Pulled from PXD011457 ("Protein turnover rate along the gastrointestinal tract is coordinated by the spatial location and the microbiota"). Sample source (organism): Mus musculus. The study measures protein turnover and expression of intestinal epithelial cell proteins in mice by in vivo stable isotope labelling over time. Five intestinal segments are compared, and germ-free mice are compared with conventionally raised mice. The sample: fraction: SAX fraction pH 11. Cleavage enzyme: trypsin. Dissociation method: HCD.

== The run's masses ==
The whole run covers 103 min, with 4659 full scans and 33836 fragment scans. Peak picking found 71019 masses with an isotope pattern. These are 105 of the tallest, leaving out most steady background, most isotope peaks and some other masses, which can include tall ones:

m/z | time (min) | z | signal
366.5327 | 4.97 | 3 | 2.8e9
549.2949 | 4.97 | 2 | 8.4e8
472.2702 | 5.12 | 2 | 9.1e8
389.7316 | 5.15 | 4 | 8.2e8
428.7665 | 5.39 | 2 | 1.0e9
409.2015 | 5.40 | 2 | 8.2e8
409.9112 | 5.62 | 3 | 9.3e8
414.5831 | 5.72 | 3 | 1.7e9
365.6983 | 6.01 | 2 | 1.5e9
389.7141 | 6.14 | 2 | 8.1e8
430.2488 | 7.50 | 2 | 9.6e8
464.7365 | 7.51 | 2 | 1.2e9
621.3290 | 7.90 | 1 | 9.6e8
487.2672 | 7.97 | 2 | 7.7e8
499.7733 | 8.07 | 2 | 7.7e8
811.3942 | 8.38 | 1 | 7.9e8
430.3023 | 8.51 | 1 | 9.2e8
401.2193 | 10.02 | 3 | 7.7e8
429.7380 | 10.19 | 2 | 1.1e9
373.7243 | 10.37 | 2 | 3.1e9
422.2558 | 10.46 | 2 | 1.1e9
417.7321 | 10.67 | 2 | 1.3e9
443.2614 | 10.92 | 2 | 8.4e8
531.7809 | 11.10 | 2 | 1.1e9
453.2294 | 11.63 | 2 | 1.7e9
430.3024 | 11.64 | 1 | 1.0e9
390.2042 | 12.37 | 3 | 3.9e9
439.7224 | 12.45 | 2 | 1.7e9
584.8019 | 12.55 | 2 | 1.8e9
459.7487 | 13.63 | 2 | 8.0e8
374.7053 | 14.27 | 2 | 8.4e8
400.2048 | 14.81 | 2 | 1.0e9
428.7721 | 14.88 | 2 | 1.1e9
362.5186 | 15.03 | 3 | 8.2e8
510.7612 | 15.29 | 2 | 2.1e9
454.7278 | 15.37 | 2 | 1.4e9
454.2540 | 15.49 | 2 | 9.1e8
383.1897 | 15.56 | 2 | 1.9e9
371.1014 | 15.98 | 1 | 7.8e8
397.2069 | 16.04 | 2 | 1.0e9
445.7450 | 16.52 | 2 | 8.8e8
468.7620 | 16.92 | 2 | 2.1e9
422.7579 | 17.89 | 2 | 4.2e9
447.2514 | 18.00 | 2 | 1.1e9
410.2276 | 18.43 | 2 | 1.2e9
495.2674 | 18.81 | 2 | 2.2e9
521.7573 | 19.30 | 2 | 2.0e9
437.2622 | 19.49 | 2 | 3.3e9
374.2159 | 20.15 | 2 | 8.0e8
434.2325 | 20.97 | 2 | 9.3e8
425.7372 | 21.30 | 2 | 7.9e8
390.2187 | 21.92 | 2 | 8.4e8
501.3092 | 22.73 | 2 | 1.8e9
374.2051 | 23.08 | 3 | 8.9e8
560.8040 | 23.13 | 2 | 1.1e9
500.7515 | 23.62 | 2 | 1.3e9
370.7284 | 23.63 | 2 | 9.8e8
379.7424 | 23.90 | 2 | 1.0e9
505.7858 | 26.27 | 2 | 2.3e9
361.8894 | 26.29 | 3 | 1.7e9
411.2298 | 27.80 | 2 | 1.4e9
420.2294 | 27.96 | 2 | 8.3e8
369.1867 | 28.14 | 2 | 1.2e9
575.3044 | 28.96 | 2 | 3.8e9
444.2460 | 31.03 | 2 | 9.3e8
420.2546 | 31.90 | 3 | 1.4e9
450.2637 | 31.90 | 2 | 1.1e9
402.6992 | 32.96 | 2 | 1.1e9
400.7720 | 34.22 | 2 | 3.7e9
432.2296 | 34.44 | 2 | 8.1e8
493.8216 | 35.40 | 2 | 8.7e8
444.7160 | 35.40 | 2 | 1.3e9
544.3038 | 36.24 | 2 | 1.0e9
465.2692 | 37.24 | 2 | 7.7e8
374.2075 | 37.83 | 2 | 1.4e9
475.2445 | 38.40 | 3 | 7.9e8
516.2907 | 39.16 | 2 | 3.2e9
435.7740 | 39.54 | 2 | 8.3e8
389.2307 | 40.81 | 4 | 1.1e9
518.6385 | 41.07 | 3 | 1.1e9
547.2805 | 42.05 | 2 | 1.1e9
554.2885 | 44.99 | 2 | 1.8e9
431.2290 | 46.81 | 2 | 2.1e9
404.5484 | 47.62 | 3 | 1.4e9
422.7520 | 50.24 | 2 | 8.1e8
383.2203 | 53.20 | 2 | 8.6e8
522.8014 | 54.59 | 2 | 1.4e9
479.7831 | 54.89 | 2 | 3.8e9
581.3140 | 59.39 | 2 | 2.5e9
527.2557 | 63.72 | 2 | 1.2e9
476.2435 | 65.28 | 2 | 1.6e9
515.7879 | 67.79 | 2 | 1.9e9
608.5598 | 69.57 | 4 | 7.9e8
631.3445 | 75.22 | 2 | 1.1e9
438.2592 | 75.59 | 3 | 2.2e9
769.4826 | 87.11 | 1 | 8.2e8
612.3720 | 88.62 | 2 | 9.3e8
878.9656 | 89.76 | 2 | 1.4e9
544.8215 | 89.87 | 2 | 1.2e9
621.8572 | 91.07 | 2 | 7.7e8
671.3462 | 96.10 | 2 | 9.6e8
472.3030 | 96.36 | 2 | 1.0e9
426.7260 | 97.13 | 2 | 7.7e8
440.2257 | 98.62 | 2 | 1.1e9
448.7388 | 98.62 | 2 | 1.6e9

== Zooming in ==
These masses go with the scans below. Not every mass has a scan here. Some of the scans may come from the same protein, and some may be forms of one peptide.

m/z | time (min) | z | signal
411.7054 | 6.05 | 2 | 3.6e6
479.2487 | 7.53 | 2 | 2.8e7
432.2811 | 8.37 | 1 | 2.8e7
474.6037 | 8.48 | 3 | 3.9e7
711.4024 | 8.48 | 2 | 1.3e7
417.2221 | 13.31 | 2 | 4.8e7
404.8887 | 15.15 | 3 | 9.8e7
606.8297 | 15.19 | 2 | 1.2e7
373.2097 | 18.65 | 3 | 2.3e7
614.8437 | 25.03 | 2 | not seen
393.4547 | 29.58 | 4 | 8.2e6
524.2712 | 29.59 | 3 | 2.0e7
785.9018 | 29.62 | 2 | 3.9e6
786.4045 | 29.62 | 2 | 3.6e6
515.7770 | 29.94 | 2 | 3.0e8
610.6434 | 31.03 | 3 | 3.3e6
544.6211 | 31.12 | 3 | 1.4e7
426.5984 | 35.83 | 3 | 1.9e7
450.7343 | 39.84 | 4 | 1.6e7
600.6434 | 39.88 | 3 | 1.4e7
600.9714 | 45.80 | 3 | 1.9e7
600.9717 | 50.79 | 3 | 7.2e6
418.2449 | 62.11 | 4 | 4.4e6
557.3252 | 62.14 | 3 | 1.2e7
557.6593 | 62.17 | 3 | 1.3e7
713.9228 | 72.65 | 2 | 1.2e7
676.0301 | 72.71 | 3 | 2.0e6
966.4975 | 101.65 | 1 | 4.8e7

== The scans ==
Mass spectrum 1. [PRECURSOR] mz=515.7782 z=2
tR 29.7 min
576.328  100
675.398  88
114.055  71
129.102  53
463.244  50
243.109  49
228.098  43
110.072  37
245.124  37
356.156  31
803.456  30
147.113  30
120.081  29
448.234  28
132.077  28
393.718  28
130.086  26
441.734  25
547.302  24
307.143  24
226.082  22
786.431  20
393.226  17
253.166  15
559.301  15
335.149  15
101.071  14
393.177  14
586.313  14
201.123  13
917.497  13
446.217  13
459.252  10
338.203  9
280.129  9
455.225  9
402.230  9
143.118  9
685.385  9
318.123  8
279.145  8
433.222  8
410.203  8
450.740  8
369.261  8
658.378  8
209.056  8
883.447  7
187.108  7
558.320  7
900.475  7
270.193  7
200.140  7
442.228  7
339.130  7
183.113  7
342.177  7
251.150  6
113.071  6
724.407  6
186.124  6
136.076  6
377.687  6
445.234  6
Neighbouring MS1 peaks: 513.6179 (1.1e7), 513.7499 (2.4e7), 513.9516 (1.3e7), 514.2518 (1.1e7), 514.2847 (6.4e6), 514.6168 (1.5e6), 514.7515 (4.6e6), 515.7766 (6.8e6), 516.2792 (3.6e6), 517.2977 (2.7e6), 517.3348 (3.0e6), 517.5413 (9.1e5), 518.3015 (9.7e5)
Best hit: (ac)-ANQVIRC(cam)K
Probability correct: 99%
From: Alcohol dehydrogenase class-3 (Adh5, P28474)
Labelled peaks: Imm-Q (101.071); b1 (114.055); y1-H2O (129.102); y1-NH3 (130.086); y1 (147.113); b2 (228.098); NQ internal (243.109); IR internal (270.193); y2 (307.143); y5^2 (338.203); b3-NH3 (339.130); NQV internal (342.177); b3 (356.156); VIR internal (369.261); y6-NH3^2 (393.718); y6^2 (402.230); y3-H2O (445.234); y3-NH3 (446.217); y7-NH3^2 (450.740); b4 (455.225); y7^2 (459.252); y3 (463.244); y4-H2O (558.320); y4-NH3 (559.301); y4 (576.328); y5 (675.398); b6 (724.407); y6-NH3 (786.431); y6 (803.456); y7-NH3 (900.475); y7 (917.497)

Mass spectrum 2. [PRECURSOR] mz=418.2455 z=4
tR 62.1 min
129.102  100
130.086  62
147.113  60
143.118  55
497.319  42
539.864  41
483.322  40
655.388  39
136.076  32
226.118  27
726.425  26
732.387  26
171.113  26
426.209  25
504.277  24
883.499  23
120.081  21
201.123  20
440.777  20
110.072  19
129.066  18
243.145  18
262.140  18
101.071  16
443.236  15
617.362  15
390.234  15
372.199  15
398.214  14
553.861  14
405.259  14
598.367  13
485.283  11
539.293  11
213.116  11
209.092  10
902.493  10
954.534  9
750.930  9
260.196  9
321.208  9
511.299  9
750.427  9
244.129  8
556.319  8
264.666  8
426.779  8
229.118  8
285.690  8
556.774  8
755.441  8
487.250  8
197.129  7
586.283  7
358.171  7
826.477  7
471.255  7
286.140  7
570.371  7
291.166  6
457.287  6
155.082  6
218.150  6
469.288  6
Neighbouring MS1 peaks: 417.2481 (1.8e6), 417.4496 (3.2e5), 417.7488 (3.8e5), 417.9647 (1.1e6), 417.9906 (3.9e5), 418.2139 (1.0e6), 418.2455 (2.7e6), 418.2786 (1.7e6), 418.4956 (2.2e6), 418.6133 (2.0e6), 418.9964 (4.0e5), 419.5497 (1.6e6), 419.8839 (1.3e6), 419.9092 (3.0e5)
Best hit: VAGASRIIGIDINKDK
Probability correct: 99%
From: Alcohol dehydrogenase class-3 (Adh5, P28474)
Labelled peaks: y1-H2O (129.102); y1-NH3 (130.086); a2 (143.118); y1 (147.113); b2 (171.113); y2-H2O (244.129); y2 (262.140); GID internal (286.140); NKD internal (358.171); GASR internal (372.199); y3 (390.234); y8-NH3^2 (443.236); DINK internal (471.255); y4-NH3 (487.250); y4 (504.277); y10-NH3^2 (556.319); y5 (617.362); b7 (655.388); y6 (732.387); y14^2 (750.427); y14^2+i (750.930); y8 (902.493)

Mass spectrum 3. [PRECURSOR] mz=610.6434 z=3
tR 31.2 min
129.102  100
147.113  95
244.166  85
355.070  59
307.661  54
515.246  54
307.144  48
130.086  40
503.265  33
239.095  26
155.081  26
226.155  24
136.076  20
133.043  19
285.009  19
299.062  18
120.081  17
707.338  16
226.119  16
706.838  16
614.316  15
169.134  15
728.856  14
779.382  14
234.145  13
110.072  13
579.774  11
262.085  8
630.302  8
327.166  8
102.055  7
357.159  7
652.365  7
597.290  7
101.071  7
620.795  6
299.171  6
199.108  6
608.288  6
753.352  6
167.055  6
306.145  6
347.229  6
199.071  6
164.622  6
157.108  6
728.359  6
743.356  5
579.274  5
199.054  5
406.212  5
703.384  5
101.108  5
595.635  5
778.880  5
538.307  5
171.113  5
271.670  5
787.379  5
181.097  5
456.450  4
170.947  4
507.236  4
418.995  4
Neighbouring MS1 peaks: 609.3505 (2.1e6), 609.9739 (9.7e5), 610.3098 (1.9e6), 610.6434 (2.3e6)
Best hit: no peptide assigned

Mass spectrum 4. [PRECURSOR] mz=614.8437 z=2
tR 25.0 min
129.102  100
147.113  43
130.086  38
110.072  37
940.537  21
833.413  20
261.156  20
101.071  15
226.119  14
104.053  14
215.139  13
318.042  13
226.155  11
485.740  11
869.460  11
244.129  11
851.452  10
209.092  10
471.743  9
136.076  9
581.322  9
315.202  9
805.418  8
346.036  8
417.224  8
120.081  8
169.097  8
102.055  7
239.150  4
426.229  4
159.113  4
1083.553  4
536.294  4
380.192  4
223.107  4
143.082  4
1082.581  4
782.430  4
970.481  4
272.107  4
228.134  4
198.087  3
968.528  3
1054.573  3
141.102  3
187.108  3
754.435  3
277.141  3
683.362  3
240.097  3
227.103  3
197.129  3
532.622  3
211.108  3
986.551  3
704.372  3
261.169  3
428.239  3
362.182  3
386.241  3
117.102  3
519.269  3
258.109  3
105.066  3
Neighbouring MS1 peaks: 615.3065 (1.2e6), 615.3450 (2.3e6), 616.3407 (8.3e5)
Best hit: ELHRFVSVNK
Probability correct: 99%
From: Protein YIF1A (Yif1a, Q91XB7)
Labelled peaks: a1 (102.055); Imm-H (110.072); Imm-F (120.081); y1-H2O (129.102); y1-NH3 (130.086); y1 (147.113); a2 (215.139); y2-NH3 (244.129); y2 (261.156); b3-H2O (362.182); b3 (380.192); b7-H2O^2 (426.229); b4-NH3 (519.269); b4 (536.294); b5 (683.362); a6 (754.435); b6 (782.430); b7-H2O (851.452); b7 (869.460); a8 (940.537); b8 (968.528); y8 (986.551); a9 (1054.573); b9 (1082.581)

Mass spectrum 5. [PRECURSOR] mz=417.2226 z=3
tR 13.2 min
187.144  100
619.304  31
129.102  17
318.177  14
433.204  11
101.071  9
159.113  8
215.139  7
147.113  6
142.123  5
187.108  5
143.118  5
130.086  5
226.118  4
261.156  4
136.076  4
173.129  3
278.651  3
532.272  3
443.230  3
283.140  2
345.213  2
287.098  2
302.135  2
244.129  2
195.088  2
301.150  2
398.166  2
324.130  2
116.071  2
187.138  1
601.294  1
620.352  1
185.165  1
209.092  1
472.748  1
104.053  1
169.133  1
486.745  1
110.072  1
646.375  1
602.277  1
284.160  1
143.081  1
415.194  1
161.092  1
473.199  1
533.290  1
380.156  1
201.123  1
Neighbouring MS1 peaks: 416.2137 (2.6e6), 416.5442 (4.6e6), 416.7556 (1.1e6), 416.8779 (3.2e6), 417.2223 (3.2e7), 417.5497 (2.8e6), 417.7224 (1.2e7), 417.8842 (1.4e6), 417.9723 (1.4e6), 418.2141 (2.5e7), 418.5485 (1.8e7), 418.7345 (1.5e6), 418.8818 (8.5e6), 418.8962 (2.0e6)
Best hit: unidentified

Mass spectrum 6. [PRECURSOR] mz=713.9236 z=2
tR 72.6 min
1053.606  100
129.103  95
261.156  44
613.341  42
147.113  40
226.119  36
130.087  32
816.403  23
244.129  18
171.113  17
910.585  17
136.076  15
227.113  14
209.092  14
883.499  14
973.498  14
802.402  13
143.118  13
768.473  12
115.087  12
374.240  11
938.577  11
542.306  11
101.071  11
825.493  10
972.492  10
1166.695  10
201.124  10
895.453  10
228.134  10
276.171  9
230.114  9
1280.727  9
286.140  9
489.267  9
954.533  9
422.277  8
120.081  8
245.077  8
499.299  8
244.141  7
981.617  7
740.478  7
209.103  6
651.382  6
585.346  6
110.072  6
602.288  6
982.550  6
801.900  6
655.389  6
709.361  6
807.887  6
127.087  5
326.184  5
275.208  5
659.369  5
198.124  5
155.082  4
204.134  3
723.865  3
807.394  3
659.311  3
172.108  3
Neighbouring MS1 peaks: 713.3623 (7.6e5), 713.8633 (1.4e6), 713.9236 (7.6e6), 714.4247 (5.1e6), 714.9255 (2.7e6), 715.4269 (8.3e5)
Compared with scan 2, the neutral mass is about 243.12 Da lighter. Recurring here: that scan's b2, b7 and y1. Moved by the same mass: scan 2's y4 to 261.156 (y2 here), y5 to 374.240 (y3 here), y6 to 489.267 (y4 here), y8 to 659.369 (y6 here).
Best hit: VAGASRIIGIDINK
Probability correct: 99%
From: Alcohol dehydrogenase class-3 (Adh5, P28474)
Labelled peaks: y1-H2O (129.103); y1-NH3 (130.087); a2 (143.118); y1 (147.113); b2 (171.113); b3 (228.134); y2-NH3 (244.129); SR internal (244.141); y2 (261.156); GID internal (286.140); y3 (374.240); y4 (489.267); b6 (542.306); b7 (655.389); y6 (659.369); a8 (740.478); b8 (768.473); b9 (825.493); a10 (910.585); b10 (938.577); b11 (1053.606); b12 (1166.695); b13 (1280.727)

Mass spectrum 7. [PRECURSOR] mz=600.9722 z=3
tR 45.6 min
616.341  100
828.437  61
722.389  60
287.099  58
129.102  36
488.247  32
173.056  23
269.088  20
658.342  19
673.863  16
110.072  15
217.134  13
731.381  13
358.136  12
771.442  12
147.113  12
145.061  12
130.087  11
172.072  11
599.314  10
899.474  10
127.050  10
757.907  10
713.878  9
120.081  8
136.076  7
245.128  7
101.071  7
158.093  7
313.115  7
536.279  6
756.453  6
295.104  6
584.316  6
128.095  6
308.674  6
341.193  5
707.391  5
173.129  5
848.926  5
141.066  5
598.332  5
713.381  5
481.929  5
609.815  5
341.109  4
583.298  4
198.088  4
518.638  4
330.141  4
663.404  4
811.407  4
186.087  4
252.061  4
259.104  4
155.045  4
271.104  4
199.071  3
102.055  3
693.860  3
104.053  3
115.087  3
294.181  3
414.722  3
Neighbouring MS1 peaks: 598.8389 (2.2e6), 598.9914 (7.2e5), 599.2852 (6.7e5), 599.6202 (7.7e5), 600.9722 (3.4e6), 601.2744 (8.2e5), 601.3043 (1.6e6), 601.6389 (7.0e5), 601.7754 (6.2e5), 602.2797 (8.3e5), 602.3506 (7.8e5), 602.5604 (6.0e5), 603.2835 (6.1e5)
Best hit: N(deam)GNAPFAQRIDPSREK
Probability correct: 75%
Alternatives: NGN(deam)APFAQRIDPSREK, 10%
From: Cytochrome c oxidase assembly factor 3 homolog, mitochondrial (Coa3, Q9D2R6)
Labelled peaks (best match): Imm-Q (101.071); Imm-E (102.055); Imm-F (120.081); y1-H2O (129.102); y1-NH3 (130.087); a2 (145.061); y1 (147.113); b2-H2O (155.045); NA-CO internal (158.093); GN internal (172.072); b2 (173.056); NA internal (186.087); PF-CO internal (217.134); PF internal (245.128); a3 (259.104); b3-H2O (269.088); b3 (287.099); y5^2 (308.674); a4 (330.141); b4-NH3 (341.109); PSR internal (341.193); b4 (358.136); y5-H2O (598.332); y5-NH3 (599.314); y5 (616.341); y11^2 (673.863); y12-H2O^2 (713.381); y12-NH3^2 (713.878); y12^2 (722.389); y13^2 (757.907)

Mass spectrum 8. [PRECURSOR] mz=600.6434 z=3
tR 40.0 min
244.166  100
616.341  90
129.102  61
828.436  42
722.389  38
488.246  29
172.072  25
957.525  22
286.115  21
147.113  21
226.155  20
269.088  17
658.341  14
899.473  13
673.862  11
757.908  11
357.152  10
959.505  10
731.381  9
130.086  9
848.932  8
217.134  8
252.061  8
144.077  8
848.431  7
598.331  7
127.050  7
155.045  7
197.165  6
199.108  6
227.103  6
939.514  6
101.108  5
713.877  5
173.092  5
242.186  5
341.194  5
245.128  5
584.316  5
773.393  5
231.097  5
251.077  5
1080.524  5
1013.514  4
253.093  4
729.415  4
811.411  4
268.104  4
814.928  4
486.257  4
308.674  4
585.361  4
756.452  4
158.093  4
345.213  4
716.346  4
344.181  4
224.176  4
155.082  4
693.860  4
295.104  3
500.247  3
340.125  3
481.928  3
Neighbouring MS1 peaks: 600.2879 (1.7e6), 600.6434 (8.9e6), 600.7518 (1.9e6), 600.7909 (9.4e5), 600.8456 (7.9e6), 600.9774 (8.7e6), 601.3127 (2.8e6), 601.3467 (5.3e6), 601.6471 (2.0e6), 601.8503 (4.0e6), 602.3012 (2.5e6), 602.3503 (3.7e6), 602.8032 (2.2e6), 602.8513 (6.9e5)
Best hit: NGNAPFAQRIDPSREK
Probability correct: 90%
From: Cytochrome c oxidase assembly factor 3 homolog, mitochondrial (Coa3, Q9D2R6)
Labelled peaks: Imm-K (101.108); y1-H2O (129.102); y1-NH3 (130.086); a2 (144.077); y1 (147.113); b2-NH3 (155.045); b2 (172.072); b3-H2O (268.104); b3-NH3 (269.088); b3 (286.115); y5^2 (308.674); b4-NH3 (340.125); PSR internal (341.194); b4 (357.152); y5-H2O (598.331); y5 (616.341); y11^2 (673.862); y12-NH3^2 (713.877); y12^2 (722.389); y13^2 (757.908); y14^2 (814.928)

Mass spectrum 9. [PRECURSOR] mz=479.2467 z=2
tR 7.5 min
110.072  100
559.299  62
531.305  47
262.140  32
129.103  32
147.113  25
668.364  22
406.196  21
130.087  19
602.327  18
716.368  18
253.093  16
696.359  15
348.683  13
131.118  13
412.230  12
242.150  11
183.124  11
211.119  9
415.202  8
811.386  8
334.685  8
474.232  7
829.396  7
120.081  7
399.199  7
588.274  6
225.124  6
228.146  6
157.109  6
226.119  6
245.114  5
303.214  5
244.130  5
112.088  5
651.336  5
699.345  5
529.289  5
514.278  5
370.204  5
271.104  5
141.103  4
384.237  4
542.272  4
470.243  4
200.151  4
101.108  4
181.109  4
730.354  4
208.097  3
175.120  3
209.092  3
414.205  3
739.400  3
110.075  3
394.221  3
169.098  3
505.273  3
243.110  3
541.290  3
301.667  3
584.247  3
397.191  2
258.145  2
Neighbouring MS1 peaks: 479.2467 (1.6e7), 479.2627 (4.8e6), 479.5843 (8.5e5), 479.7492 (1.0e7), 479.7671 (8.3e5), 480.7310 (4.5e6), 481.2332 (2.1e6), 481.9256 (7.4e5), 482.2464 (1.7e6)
Best hit: RAPSFHDK
Probability correct: 99%
From: Cytochrome c oxidase subunit 7B, mitochondrial (Cox7b, P56393)
Labelled peaks: Imm-K (101.108); Imm-H (110.072); Imm-R-NH3 (112.088); Imm-F (120.081); y1-H2O (129.103); y1-NH3 (130.087); AP-CO internal (141.103); y1 (147.113); AP internal (169.098); a2 (200.151); b2-NH3 (211.119); b2 (228.146); y2-H2O (244.130); y2-NH3 (245.114); HD internal (253.093); y2 (262.140); b6^2 (348.683); a4 (384.237); b4-H2O (394.221); b7-H2O^2 (397.191); y3 (399.199); b7^2 (406.196); b4 (412.230); p-H2O^2 (470.243); a5 (531.305); b5-H2O (541.290); b5-NH3 (542.272); b5 (559.299); PSFHD internal (584.247); a6 (668.364); b6 (696.359); y6 (730.354); b7 (811.386)

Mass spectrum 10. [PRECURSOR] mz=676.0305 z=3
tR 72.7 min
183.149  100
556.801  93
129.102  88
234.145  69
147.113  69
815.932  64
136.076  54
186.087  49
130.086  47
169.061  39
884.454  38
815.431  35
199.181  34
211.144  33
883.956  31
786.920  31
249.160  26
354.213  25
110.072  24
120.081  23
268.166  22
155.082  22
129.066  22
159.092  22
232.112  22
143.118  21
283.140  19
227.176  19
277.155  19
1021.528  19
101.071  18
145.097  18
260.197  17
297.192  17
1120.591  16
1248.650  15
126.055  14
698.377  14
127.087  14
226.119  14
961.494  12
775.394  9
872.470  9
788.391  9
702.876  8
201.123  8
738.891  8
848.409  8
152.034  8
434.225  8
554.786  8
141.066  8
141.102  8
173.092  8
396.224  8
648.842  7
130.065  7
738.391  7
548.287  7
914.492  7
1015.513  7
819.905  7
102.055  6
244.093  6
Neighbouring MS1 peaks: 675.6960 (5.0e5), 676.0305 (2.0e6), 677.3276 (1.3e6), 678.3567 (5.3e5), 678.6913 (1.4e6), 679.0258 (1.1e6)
Best hit: GQPLGPAGVQVSLRSTGADSK picked at isotope +1
Probability correct: 99%
From: BOS complex subunit NOMO1 (Nomo1, Q6GQT9)
Labelled peaks: Imm-Q (101.071); y1-H2O (129.102); y1-NH3 (130.086); y1 (147.113); b2-NH3 (169.061); b2 (186.087); GPA internal (226.119); y2 (234.145); GAD internal (244.093); PLG internal (268.166); b3 (283.140); b4 (396.224); y14^2 (702.876); y15^2 (738.391); y15^2+i (738.891); y16^2 (786.920); y17^2 (815.431); y17^2+i (815.932); y10 (1021.528); y11 (1120.591); y12 (1248.650)

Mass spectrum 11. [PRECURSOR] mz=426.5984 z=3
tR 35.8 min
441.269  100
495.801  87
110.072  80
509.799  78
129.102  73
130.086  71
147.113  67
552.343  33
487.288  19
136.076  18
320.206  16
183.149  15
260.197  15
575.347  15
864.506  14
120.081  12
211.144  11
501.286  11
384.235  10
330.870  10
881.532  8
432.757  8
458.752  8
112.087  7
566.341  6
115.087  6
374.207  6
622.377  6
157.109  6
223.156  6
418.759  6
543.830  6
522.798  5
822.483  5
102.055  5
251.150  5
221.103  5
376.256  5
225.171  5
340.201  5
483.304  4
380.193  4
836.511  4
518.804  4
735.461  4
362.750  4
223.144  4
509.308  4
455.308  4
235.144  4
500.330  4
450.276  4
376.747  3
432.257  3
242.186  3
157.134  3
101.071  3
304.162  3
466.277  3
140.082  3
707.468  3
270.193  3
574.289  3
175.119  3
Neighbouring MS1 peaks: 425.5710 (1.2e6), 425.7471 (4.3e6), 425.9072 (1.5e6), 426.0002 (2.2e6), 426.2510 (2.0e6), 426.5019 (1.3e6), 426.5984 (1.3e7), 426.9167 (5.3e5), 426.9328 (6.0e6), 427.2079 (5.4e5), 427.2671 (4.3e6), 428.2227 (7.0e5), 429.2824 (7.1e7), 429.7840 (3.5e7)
Best hit: RINVRIEHIK
Probability correct: 99%
From: Large ribosomal subunit protein eL21 (Rpl21, O09167)
Labelled peaks: Imm-E (102.055); Imm-H (110.072); Imm-R-NH3 (112.087); y1-H2O (129.102); y1-NH3 (130.086); y1 (147.113); HI-CO internal (223.156); y2-H2O (242.186); HI internal (251.150); y2 (260.197); b2 (270.193); b5^2 (320.206); b6^2 (376.747); IEH internal (380.193); b3 (384.235); b7-NH3^2 (432.757); b7^2 (441.269); a4 (455.308); b4-NH3 (466.277); b4 (483.304); b8-NH3^2 (501.286); b8^2 (509.799); y9-H2O^2 (552.343); b9^2 (566.341); b5-NH3 (622.377); b6-NH3 (735.461); b7-NH3 (864.506); b7 (881.532)

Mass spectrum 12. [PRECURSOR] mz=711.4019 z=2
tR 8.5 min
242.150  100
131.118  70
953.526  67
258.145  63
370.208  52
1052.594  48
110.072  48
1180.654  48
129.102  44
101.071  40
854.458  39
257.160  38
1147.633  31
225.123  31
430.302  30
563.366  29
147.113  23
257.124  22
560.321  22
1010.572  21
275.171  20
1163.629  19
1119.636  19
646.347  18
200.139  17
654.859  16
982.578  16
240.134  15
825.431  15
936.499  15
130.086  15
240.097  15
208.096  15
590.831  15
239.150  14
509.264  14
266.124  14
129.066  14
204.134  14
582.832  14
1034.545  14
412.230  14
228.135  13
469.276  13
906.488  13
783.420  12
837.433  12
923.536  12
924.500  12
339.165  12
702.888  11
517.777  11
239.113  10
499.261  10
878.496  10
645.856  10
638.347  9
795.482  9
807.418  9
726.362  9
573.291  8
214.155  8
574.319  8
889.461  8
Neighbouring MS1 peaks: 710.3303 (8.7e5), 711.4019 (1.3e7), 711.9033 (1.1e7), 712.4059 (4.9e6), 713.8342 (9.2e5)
Best hit: IQQVVARQSHQK
Probability correct: 99%
From: Cytochrome c oxidase subunit 7B, mitochondrial (Cox7b, P56393)
Labelled peaks: Imm-Q (101.071); Imm-H (110.072); y1-H2O (129.102); y1-NH3 (130.086); y1 (147.113); QV-CO internal (200.139); a2 (214.155); b2-NH3 (225.123); QV internal (228.135); b2 (242.150); QQ internal (257.124); y2-H2O (257.160); y2-NH3 (258.145); HQ internal (266.124); y2 (275.171); b3 (370.208); y3 (412.230); b4 (469.276); y4 (499.261); b10^2 (574.319); y10^2 (590.831); b11^2 (638.347); y11-H2O^2 (645.856); y11-NH3^2 (646.347); y11^2 (654.859); p-NH3^2 (702.888); y6 (783.420); b7 (795.482); y7-NH3 (837.433); y7 (854.458); b8 (923.536); y8-NH3 (936.499); y8 (953.526); a9 (982.578); b9 (1010.572); y9 (1052.594); a10 (1119.636); b10 (1147.633); y10-NH3 (1163.629); y10 (1180.654)

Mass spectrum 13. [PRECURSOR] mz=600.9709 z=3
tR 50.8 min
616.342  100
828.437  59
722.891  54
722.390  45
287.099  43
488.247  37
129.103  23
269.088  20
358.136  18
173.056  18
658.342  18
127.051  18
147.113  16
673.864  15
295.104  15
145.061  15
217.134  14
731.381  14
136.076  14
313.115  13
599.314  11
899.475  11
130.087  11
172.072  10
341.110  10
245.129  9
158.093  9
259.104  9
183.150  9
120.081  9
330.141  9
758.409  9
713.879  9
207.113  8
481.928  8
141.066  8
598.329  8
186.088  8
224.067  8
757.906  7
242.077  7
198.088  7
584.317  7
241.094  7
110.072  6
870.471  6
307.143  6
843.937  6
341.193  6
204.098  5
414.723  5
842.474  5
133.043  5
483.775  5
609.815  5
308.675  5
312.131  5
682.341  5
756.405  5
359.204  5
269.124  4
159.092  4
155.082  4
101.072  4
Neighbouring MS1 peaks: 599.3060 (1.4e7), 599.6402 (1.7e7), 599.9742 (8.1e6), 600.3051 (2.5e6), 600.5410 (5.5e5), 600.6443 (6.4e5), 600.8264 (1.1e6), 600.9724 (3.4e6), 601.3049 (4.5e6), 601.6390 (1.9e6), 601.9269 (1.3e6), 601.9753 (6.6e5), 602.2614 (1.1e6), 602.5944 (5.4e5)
Relative to scan 8, this peptide measures about 0.98 Da heavier. Shared peaks include scan 8's y1, y5, y5^2, y11^2, y12^2 and y13^2. Moved by the same mass: scan 8's b2 to 173.056, b3 to 287.099, b4 to 358.136.
Best hit: N(deam)GNAPFAQRIDPSREK
Probability correct: 65%
Alternatives: NGN(deam)APFAQRIDPSREK, 25%
From: Cytochrome c oxidase assembly factor 3 homolog, mitochondrial (Coa3, Q9D2R6)
Labelled peaks (best match): Imm-Q (101.072); Imm-F (120.081); y1-H2O (129.103); y1-NH3 (130.087); a2 (145.061); y1 (147.113); NA-CO internal (158.093); GN internal (172.072); b2 (173.056); NA internal (186.088); PF-CO internal (217.134); PF internal (245.129); a3 (259.104); b3-H2O (269.088); b3 (287.099); y5^2 (308.675); a4 (330.141); b4-NH3 (341.110); PSR internal (341.193); b4 (358.136); y5-H2O (598.329); y5-NH3 (599.314); y5 (616.342); y11^2 (673.864); y12-NH3^2 (713.879); y12^2 (722.390); y12^2+i (722.891); y13^2 (757.906); y13^2+i (758.409)

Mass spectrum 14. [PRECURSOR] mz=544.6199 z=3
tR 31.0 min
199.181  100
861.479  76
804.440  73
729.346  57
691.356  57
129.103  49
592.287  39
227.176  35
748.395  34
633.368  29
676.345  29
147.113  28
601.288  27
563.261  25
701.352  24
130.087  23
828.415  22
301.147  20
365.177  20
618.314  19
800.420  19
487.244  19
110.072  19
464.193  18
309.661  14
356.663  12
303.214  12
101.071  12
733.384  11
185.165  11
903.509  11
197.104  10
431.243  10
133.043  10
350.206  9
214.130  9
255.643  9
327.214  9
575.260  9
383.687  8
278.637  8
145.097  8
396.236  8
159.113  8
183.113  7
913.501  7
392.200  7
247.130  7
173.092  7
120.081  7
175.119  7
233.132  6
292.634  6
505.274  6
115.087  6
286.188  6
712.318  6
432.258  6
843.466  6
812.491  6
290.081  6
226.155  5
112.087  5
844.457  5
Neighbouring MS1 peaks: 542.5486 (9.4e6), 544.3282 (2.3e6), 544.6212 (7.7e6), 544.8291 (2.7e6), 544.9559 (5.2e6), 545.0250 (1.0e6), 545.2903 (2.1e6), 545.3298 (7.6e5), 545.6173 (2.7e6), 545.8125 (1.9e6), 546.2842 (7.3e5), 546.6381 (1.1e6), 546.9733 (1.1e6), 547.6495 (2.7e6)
Best hit: GRIC(cam)NQVLVC(cam)ERK
Probability correct: 99%
From: Succinate--CoA ligase [ADP-forming] subunit beta, mitochondrial (Sucla2, Q9Z2I9)
Labelled peaks: Imm-Q (101.071); Imm-R-NH3 (112.087); y1-H2O (129.103); y1-NH3 (130.087); Imm-C(cam) (133.043); y1 (147.113); b2-NH3 (197.104); b2 (214.130); y2-NH3 (286.188); C(cam)E internal (290.081); b5-NH3^2 (292.634); b5^2 (301.147); y2 (303.214); b3 (327.214); b6-NH3^2 (356.663); b6^2 (365.177); y3 (432.258); b4 (487.244); y4-NH3 (575.260); y4 (592.287); b5 (601.288); y5 (691.356); y11-NH3^2 (701.352); b6-NH3 (712.318); b6 (729.346); a7 (800.420); y6 (804.440); b7 (828.415); y7 (903.509)

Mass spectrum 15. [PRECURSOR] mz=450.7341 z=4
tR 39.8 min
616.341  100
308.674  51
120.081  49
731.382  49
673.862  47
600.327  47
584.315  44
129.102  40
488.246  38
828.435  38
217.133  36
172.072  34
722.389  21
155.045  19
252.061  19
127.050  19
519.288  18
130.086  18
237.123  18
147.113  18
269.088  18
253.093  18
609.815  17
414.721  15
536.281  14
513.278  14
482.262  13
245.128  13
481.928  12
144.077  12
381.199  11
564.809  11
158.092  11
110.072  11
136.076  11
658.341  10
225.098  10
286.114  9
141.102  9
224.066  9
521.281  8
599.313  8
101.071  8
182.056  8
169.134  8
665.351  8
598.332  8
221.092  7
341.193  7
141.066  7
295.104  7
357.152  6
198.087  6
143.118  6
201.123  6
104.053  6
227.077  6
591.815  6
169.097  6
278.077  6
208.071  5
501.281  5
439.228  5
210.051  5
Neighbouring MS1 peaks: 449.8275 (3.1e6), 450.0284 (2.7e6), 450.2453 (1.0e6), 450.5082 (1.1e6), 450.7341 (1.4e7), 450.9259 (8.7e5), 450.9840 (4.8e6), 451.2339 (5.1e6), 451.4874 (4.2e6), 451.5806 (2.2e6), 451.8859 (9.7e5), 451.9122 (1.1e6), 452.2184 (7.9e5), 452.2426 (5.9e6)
Same neutral mass as scan 8, at another charge and at about the same time. Recurring here: that scan's b2, b3, b4, y1, y5, y5^2, y11^2 and y12^2.
Best hit: NGNAPFAQRIDPSREK
Probability correct: 99%
From: Cytochrome c oxidase assembly factor 3 homolog, mitochondrial (Coa3, Q9D2R6)
Labelled peaks: Imm-Q (101.071); Imm-F (120.081); y1-H2O (129.102); y1-NH3 (130.086); AP-CO internal (141.102); a2 (144.077); y1 (147.113); b2-NH3 (155.045); AP internal (169.097); b2 (172.072); PF-CO internal (217.133); PF internal (245.128); b3-NH3 (269.088); b3 (286.114); y5^2 (308.674); PSR internal (341.193); b4 (357.152); y12^3 (481.928); y12^3+i (482.262); y4-H2O (501.281); QRID internal (513.278); y4 (519.288); y9^2 (564.809); y10-NH3^2 (591.815); y5-H2O (598.332); y5-NH3 (599.313); y10^2 (600.327); y5 (616.341); y11-NH3^2 (665.351); y11^2 (673.862); y12^2 (722.389)

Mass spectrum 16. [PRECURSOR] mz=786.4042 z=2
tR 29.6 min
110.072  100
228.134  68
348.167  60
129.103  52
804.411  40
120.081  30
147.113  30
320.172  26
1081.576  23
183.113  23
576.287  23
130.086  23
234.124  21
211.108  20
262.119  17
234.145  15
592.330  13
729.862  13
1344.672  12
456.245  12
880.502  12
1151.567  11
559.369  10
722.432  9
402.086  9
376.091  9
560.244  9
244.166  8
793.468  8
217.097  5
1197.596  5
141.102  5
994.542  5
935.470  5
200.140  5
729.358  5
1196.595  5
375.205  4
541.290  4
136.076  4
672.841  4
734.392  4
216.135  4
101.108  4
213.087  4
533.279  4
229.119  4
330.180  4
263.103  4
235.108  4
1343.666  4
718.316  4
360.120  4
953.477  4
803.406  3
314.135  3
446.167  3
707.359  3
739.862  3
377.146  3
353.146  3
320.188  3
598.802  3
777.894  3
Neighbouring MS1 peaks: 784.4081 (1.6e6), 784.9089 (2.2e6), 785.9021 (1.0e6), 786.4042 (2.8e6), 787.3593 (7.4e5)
Best hit: INFDSNSAYRQKK picked at isotope +1
Probability correct: 99%
From: Succinate--CoA ligase [ADP-forming] subunit beta, mitochondrial (Sucla2, Q9Z2I9)
Labelled peaks: Imm-K (101.108); Imm-F (120.081); y1-H2O (129.103); y1-NH3 (130.086); Imm-Y (136.076); y1 (147.113); a2 (200.140); b2-NH3 (211.108); b2 (228.134); b3 (375.205); NFD internal (377.146); y9^2 (541.290); y4 (559.369); y10^2 (598.802); y5 (722.432); y12^2 (729.358); y12^2+i (729.862); y6 (793.468); y7 (880.502); y8 (994.542); y9 (1081.576); y10 (1196.595); y10+i (1197.596); y11 (1343.666); y11+i (1344.672)

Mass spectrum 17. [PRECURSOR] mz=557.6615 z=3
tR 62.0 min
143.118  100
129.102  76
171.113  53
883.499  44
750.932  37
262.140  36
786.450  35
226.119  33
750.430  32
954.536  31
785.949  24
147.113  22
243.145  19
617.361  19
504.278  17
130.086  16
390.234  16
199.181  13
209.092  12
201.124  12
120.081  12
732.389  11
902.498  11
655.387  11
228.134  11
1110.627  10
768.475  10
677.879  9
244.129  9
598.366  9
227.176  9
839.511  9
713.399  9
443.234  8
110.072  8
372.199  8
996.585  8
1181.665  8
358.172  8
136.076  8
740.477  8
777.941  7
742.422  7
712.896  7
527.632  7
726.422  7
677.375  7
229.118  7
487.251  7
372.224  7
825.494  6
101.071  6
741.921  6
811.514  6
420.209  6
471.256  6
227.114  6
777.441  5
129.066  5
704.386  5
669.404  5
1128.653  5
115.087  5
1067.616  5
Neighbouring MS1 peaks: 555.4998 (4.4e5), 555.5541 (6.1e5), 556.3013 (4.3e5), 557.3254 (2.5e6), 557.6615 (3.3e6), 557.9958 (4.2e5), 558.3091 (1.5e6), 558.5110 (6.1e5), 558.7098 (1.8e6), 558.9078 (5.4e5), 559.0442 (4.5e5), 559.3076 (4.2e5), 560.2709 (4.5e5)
Best hit: VAGASRIIGIDINKDK picked at isotope +1
Probability correct: 99%
From: Alcohol dehydrogenase class-3 (Adh5, P28474)
Labelled peaks: AG-CO internal (101.071); AG internal (129.066); y1-H2O (129.102); y1-NH3 (130.086); a2 (143.118); y1 (147.113); b2 (171.113); II-CO internal (199.181); ID-CO internal (201.124); II internal (227.176); b3 (228.134); ID internal (229.118); NK internal (243.145); y2-H2O (244.129); y2 (262.140); NKD internal (358.172); GASR internal (372.199); y3-H2O (372.224); y3 (390.234); y8-NH3^2 (443.234); DINK internal (471.256); y4-NH3 (487.251); y4 (504.278); y5 (617.361); b7 (655.387); y6 (732.389); a8 (740.477); y14-NH3^2 (741.921); y14-NH3^2+i (742.422); y14^2 (750.430); y14^2+i (750.932); b8 (768.475); y15-NH3^2 (777.441); y15-NH3^2+i (777.941); y15^2 (785.949); y15^2+i (786.450); b9 (825.494); y8 (902.498); y10 (1128.653)

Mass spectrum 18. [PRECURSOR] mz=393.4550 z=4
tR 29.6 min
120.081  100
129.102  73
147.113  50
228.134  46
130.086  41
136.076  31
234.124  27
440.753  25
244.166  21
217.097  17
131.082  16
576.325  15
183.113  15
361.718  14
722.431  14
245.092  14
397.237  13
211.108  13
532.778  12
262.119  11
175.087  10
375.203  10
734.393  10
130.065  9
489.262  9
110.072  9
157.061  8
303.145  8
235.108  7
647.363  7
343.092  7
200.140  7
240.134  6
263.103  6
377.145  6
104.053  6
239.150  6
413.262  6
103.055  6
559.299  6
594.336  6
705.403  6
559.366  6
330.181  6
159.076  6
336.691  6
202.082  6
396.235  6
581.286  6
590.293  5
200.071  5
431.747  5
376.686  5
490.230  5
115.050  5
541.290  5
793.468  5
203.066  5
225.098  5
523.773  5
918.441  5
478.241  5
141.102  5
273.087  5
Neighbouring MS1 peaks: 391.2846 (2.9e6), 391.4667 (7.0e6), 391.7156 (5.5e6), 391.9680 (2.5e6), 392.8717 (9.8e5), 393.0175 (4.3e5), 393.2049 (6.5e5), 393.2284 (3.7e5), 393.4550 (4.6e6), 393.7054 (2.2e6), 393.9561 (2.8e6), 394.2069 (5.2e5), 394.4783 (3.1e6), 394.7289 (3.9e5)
Best hit: INFDSNSAYRQKK
Probability correct: 99%
From: Succinate--CoA ligase [ADP-forming] subunit beta, mitochondrial (Sucla2, Q9Z2I9)
Labelled peaks: Imm-F (120.081); y1-H2O (129.102); y1-NH3 (130.086); SA-CO internal (131.082); Imm-Y (136.076); y1 (147.113); SA internal (159.076); a2 (200.140); SN internal (202.082); DS internal (203.066); b2-NH3 (211.108); b2 (228.134); NF-CO internal (234.124); AY internal (235.108); NF internal (262.119); FD internal (263.103); y5^2 (361.718); b3 (375.203); NFD internal (377.145); y6^2 (397.237); RQK internal (413.262); y7-H2O^2 (431.747); y7^2 (440.753); SAYR internal (478.241); y8-NH3^2 (489.262); b4 (490.230); y9-NH3^2 (532.778); y9^2 (541.290); y4 (559.366); YRQK internal (576.325); y10-NH3^2 (590.293); y5-NH3 (705.403); y5 (722.431); y6 (793.468)

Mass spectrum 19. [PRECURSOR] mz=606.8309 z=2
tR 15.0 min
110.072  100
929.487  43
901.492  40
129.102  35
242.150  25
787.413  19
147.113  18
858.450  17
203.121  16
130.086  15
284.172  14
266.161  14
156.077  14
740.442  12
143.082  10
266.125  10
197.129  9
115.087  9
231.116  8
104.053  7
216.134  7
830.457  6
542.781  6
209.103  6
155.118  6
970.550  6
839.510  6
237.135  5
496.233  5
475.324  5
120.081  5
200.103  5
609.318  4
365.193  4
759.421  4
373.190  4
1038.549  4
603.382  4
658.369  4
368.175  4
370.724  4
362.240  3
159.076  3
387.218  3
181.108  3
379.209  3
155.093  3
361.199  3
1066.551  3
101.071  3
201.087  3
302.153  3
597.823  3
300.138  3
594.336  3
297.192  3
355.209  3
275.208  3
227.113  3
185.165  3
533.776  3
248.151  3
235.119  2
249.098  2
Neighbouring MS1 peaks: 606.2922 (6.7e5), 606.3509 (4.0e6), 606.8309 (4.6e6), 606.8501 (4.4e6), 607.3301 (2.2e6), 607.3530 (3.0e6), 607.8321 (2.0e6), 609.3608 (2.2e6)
Best hit: VMRSALEAAHK
Probability correct: 99%
From: Alcohol dehydrogenase class-3 (Adh5, P28474)
Labelled peaks: Imm-M (104.053); Imm-H (110.072); y1-H2O (129.102); y1-NH3 (130.086); y1 (147.113); SA internal (159.076); AH-CO internal (181.108); EA internal (201.087); a2 (203.121); AH internal (209.103); b2 (231.116); y2-H2O (266.161); y2 (284.172); y3 (355.209); b3 (387.218); b10^2 (533.776); p-H2O^2 (597.823); b6 (658.369); a7 (759.421); b7 (787.413); a8 (830.457); b8 (858.450); a9 (901.492); b9 (929.487); a10 (1038.549); b10 (1066.551)
Probably co-isolated: AAVMVHQLSKK, charge 2, m/z 606.35; its peaks: b2 (143.082); b3 (242.150); y2 (275.208); y3 (362.240); b4 (373.190); y4 (475.324); y5 (603.382); b6 (609.318); y6 (740.442); y7 (839.510); y8 (970.550)

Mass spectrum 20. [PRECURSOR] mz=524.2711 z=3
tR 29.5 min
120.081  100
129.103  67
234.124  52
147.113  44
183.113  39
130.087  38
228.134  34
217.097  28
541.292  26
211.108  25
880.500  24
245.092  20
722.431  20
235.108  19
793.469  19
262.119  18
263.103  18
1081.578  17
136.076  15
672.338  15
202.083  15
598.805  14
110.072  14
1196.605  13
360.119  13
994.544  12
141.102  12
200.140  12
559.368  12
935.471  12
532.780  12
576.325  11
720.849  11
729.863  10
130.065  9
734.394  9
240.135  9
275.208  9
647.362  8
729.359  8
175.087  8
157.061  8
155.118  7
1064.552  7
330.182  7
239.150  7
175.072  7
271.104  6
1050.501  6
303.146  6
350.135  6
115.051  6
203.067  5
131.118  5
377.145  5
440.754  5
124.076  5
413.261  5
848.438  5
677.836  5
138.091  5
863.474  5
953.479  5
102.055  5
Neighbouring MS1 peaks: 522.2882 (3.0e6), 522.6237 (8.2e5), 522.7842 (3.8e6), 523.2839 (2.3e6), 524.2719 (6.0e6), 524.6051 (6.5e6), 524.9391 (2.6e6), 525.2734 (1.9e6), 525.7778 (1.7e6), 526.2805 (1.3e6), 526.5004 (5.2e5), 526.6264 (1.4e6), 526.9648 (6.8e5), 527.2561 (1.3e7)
The same neutral mass as scan 18, at another charge and at about the same time. Recurring here: scan 18's b2, y1, y4, y5, y6, y7^2 and y9^2.
Best hit: INFDSNSAYRQKK
Probability correct: 99%
From: Succinate--CoA ligase [ADP-forming] subunit beta, mitochondrial (Sucla2, Q9Z2I9)
Labelled peaks: Imm-F (120.081); y1-H2O (129.103); y1-NH3 (130.087); Imm-Y (136.076); y1 (147.113); DS-CO internal (175.072); a2 (200.140); SN internal (202.083); DS internal (203.067); b2-NH3 (211.108); b2 (228.134); NF-CO internal (234.124); AY internal (235.108); NF internal (262.119); FD internal (263.103); y2 (275.208); FDS internal (350.135); NFD internal (377.145); RQK internal (413.261); y7^2 (440.754); y9-NH3^2 (532.780); y9^2 (541.292); y4 (559.368); YRQK internal (576.325); y10^2 (598.805); y11^2 (672.338); y12-NH3^2 (720.849); y5 (722.431); y12^2 (729.359); y12^2+i (729.863); y6 (793.469); y7-NH3 (863.474); y7 (880.500); y8 (994.544); y9-NH3 (1064.552); y9 (1081.578); y10 (1196.605)

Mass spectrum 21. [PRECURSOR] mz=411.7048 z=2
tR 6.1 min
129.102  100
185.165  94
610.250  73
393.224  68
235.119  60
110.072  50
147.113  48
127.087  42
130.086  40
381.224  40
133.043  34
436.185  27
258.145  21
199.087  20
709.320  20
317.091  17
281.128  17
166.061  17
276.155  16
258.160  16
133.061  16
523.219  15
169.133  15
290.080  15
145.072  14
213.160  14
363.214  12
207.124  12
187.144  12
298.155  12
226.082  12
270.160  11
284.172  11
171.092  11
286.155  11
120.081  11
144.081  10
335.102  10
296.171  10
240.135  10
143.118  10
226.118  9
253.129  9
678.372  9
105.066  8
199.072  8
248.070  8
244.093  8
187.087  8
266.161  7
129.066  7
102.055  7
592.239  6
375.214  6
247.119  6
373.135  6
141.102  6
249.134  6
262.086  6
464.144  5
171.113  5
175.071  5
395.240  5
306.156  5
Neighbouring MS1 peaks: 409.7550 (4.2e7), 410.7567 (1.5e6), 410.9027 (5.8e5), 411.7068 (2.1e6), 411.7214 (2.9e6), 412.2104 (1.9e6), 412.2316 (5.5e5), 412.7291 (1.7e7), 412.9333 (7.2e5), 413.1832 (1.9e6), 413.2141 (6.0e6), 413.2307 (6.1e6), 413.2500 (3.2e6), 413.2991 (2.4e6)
Best hit: IVSSC(cam)EK
Probability correct: 99%
From: Dipeptidyl peptidase 9 (Dpp9, Q8BVG4)
Labelled peaks: Imm-E (102.055); y1-H2O (129.102); y1-NH3 (130.086); Imm-C(cam) (133.043); y1 (147.113); a2 (185.165); b2 (213.160); y2-H2O (258.145); y2 (276.155); SSC(cam)-H2O internal (317.091); SSC(cam) internal (335.102); y3 (436.185); SSC(cam)E internal (464.144); y4 (523.219); y5-H2O (592.239); y5 (610.250); y6 (709.320)

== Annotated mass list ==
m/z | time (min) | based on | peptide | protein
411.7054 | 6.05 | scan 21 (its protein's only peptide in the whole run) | IVSSC(cam)EK | Dpp9 (rests on one peptide)
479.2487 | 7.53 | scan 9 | RAPSFHDK | Cox7b
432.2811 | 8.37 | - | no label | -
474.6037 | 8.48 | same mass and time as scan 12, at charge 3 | IQQVVARQSHQK | Cox7b
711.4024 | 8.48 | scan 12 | IQQVVARQSHQK | Cox7b
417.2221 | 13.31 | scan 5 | no label | -
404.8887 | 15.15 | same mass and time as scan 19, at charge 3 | VMRSALEAAHK | Adh5
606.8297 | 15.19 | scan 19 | VMRSALEAAHK | Adh5
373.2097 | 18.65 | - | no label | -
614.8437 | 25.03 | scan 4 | ELHRFVSVNK | Yif1a
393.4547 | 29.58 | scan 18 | INFDSNSAYRQKK | Sucla2
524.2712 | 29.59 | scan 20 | INFDSNSAYRQKK | Sucla2
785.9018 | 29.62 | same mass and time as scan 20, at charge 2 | INFDSNSAYRQKK | Sucla2
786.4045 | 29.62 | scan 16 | INFDSNSAYRQKK picked at isotope +1 | Sucla2
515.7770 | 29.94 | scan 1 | (ac)-ANQVIRC(cam)K | Adh5
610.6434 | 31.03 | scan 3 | no label | -
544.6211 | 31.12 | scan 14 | GRIC(cam)NQVLVC(cam)ERK | Sucla2
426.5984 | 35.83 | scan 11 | RINVRIEHIK | Rpl21
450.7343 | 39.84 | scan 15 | NGNAPFAQRIDPSREK | Coa3
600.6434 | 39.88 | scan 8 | NGNAPFAQRIDPSREK | Coa3
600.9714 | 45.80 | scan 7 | N(deam)GNAPFAQRIDPSREK (site uncertain) | Coa3
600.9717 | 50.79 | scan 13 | N(deam)GNAPFAQRIDPSREK (site uncertain) | Coa3
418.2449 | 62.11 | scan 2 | VAGASRIIGIDINKDK | Adh5
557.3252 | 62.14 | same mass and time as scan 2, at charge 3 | VAGASRIIGIDINKDK | Adh5
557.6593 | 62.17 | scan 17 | VAGASRIIGIDINKDK picked at isotope +1 | Adh5
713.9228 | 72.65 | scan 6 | VAGASRIIGIDINK | Adh5
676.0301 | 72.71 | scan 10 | GQPLGPAGVQVSLRSTGADSK picked at isotope +1 | Nomo1
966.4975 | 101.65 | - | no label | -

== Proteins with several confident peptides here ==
- Scans 1, 2, 6, 17 and 19: 4 peptides of Alcohol dehydrogenase class-3 (Adh5, P28474). These scans cover residues 2-9, 213-228 and 274-284 of its 374 residues.
- Scans 9 and 12: 2 peptides of Cytochrome c oxidase subunit 7B, mitochondrial (Cox7b, P56393). These scans cover residues 17-36 of its 80 residues.
- Scans 14, 16, 18 and 20: 2 peptides of Succinate--CoA ligase [ADP-forming] subunit beta, mitochondrial (Sucla2, Q9Z2I9). These scans cover residues 149-161 and 275-287 of its 463 residues.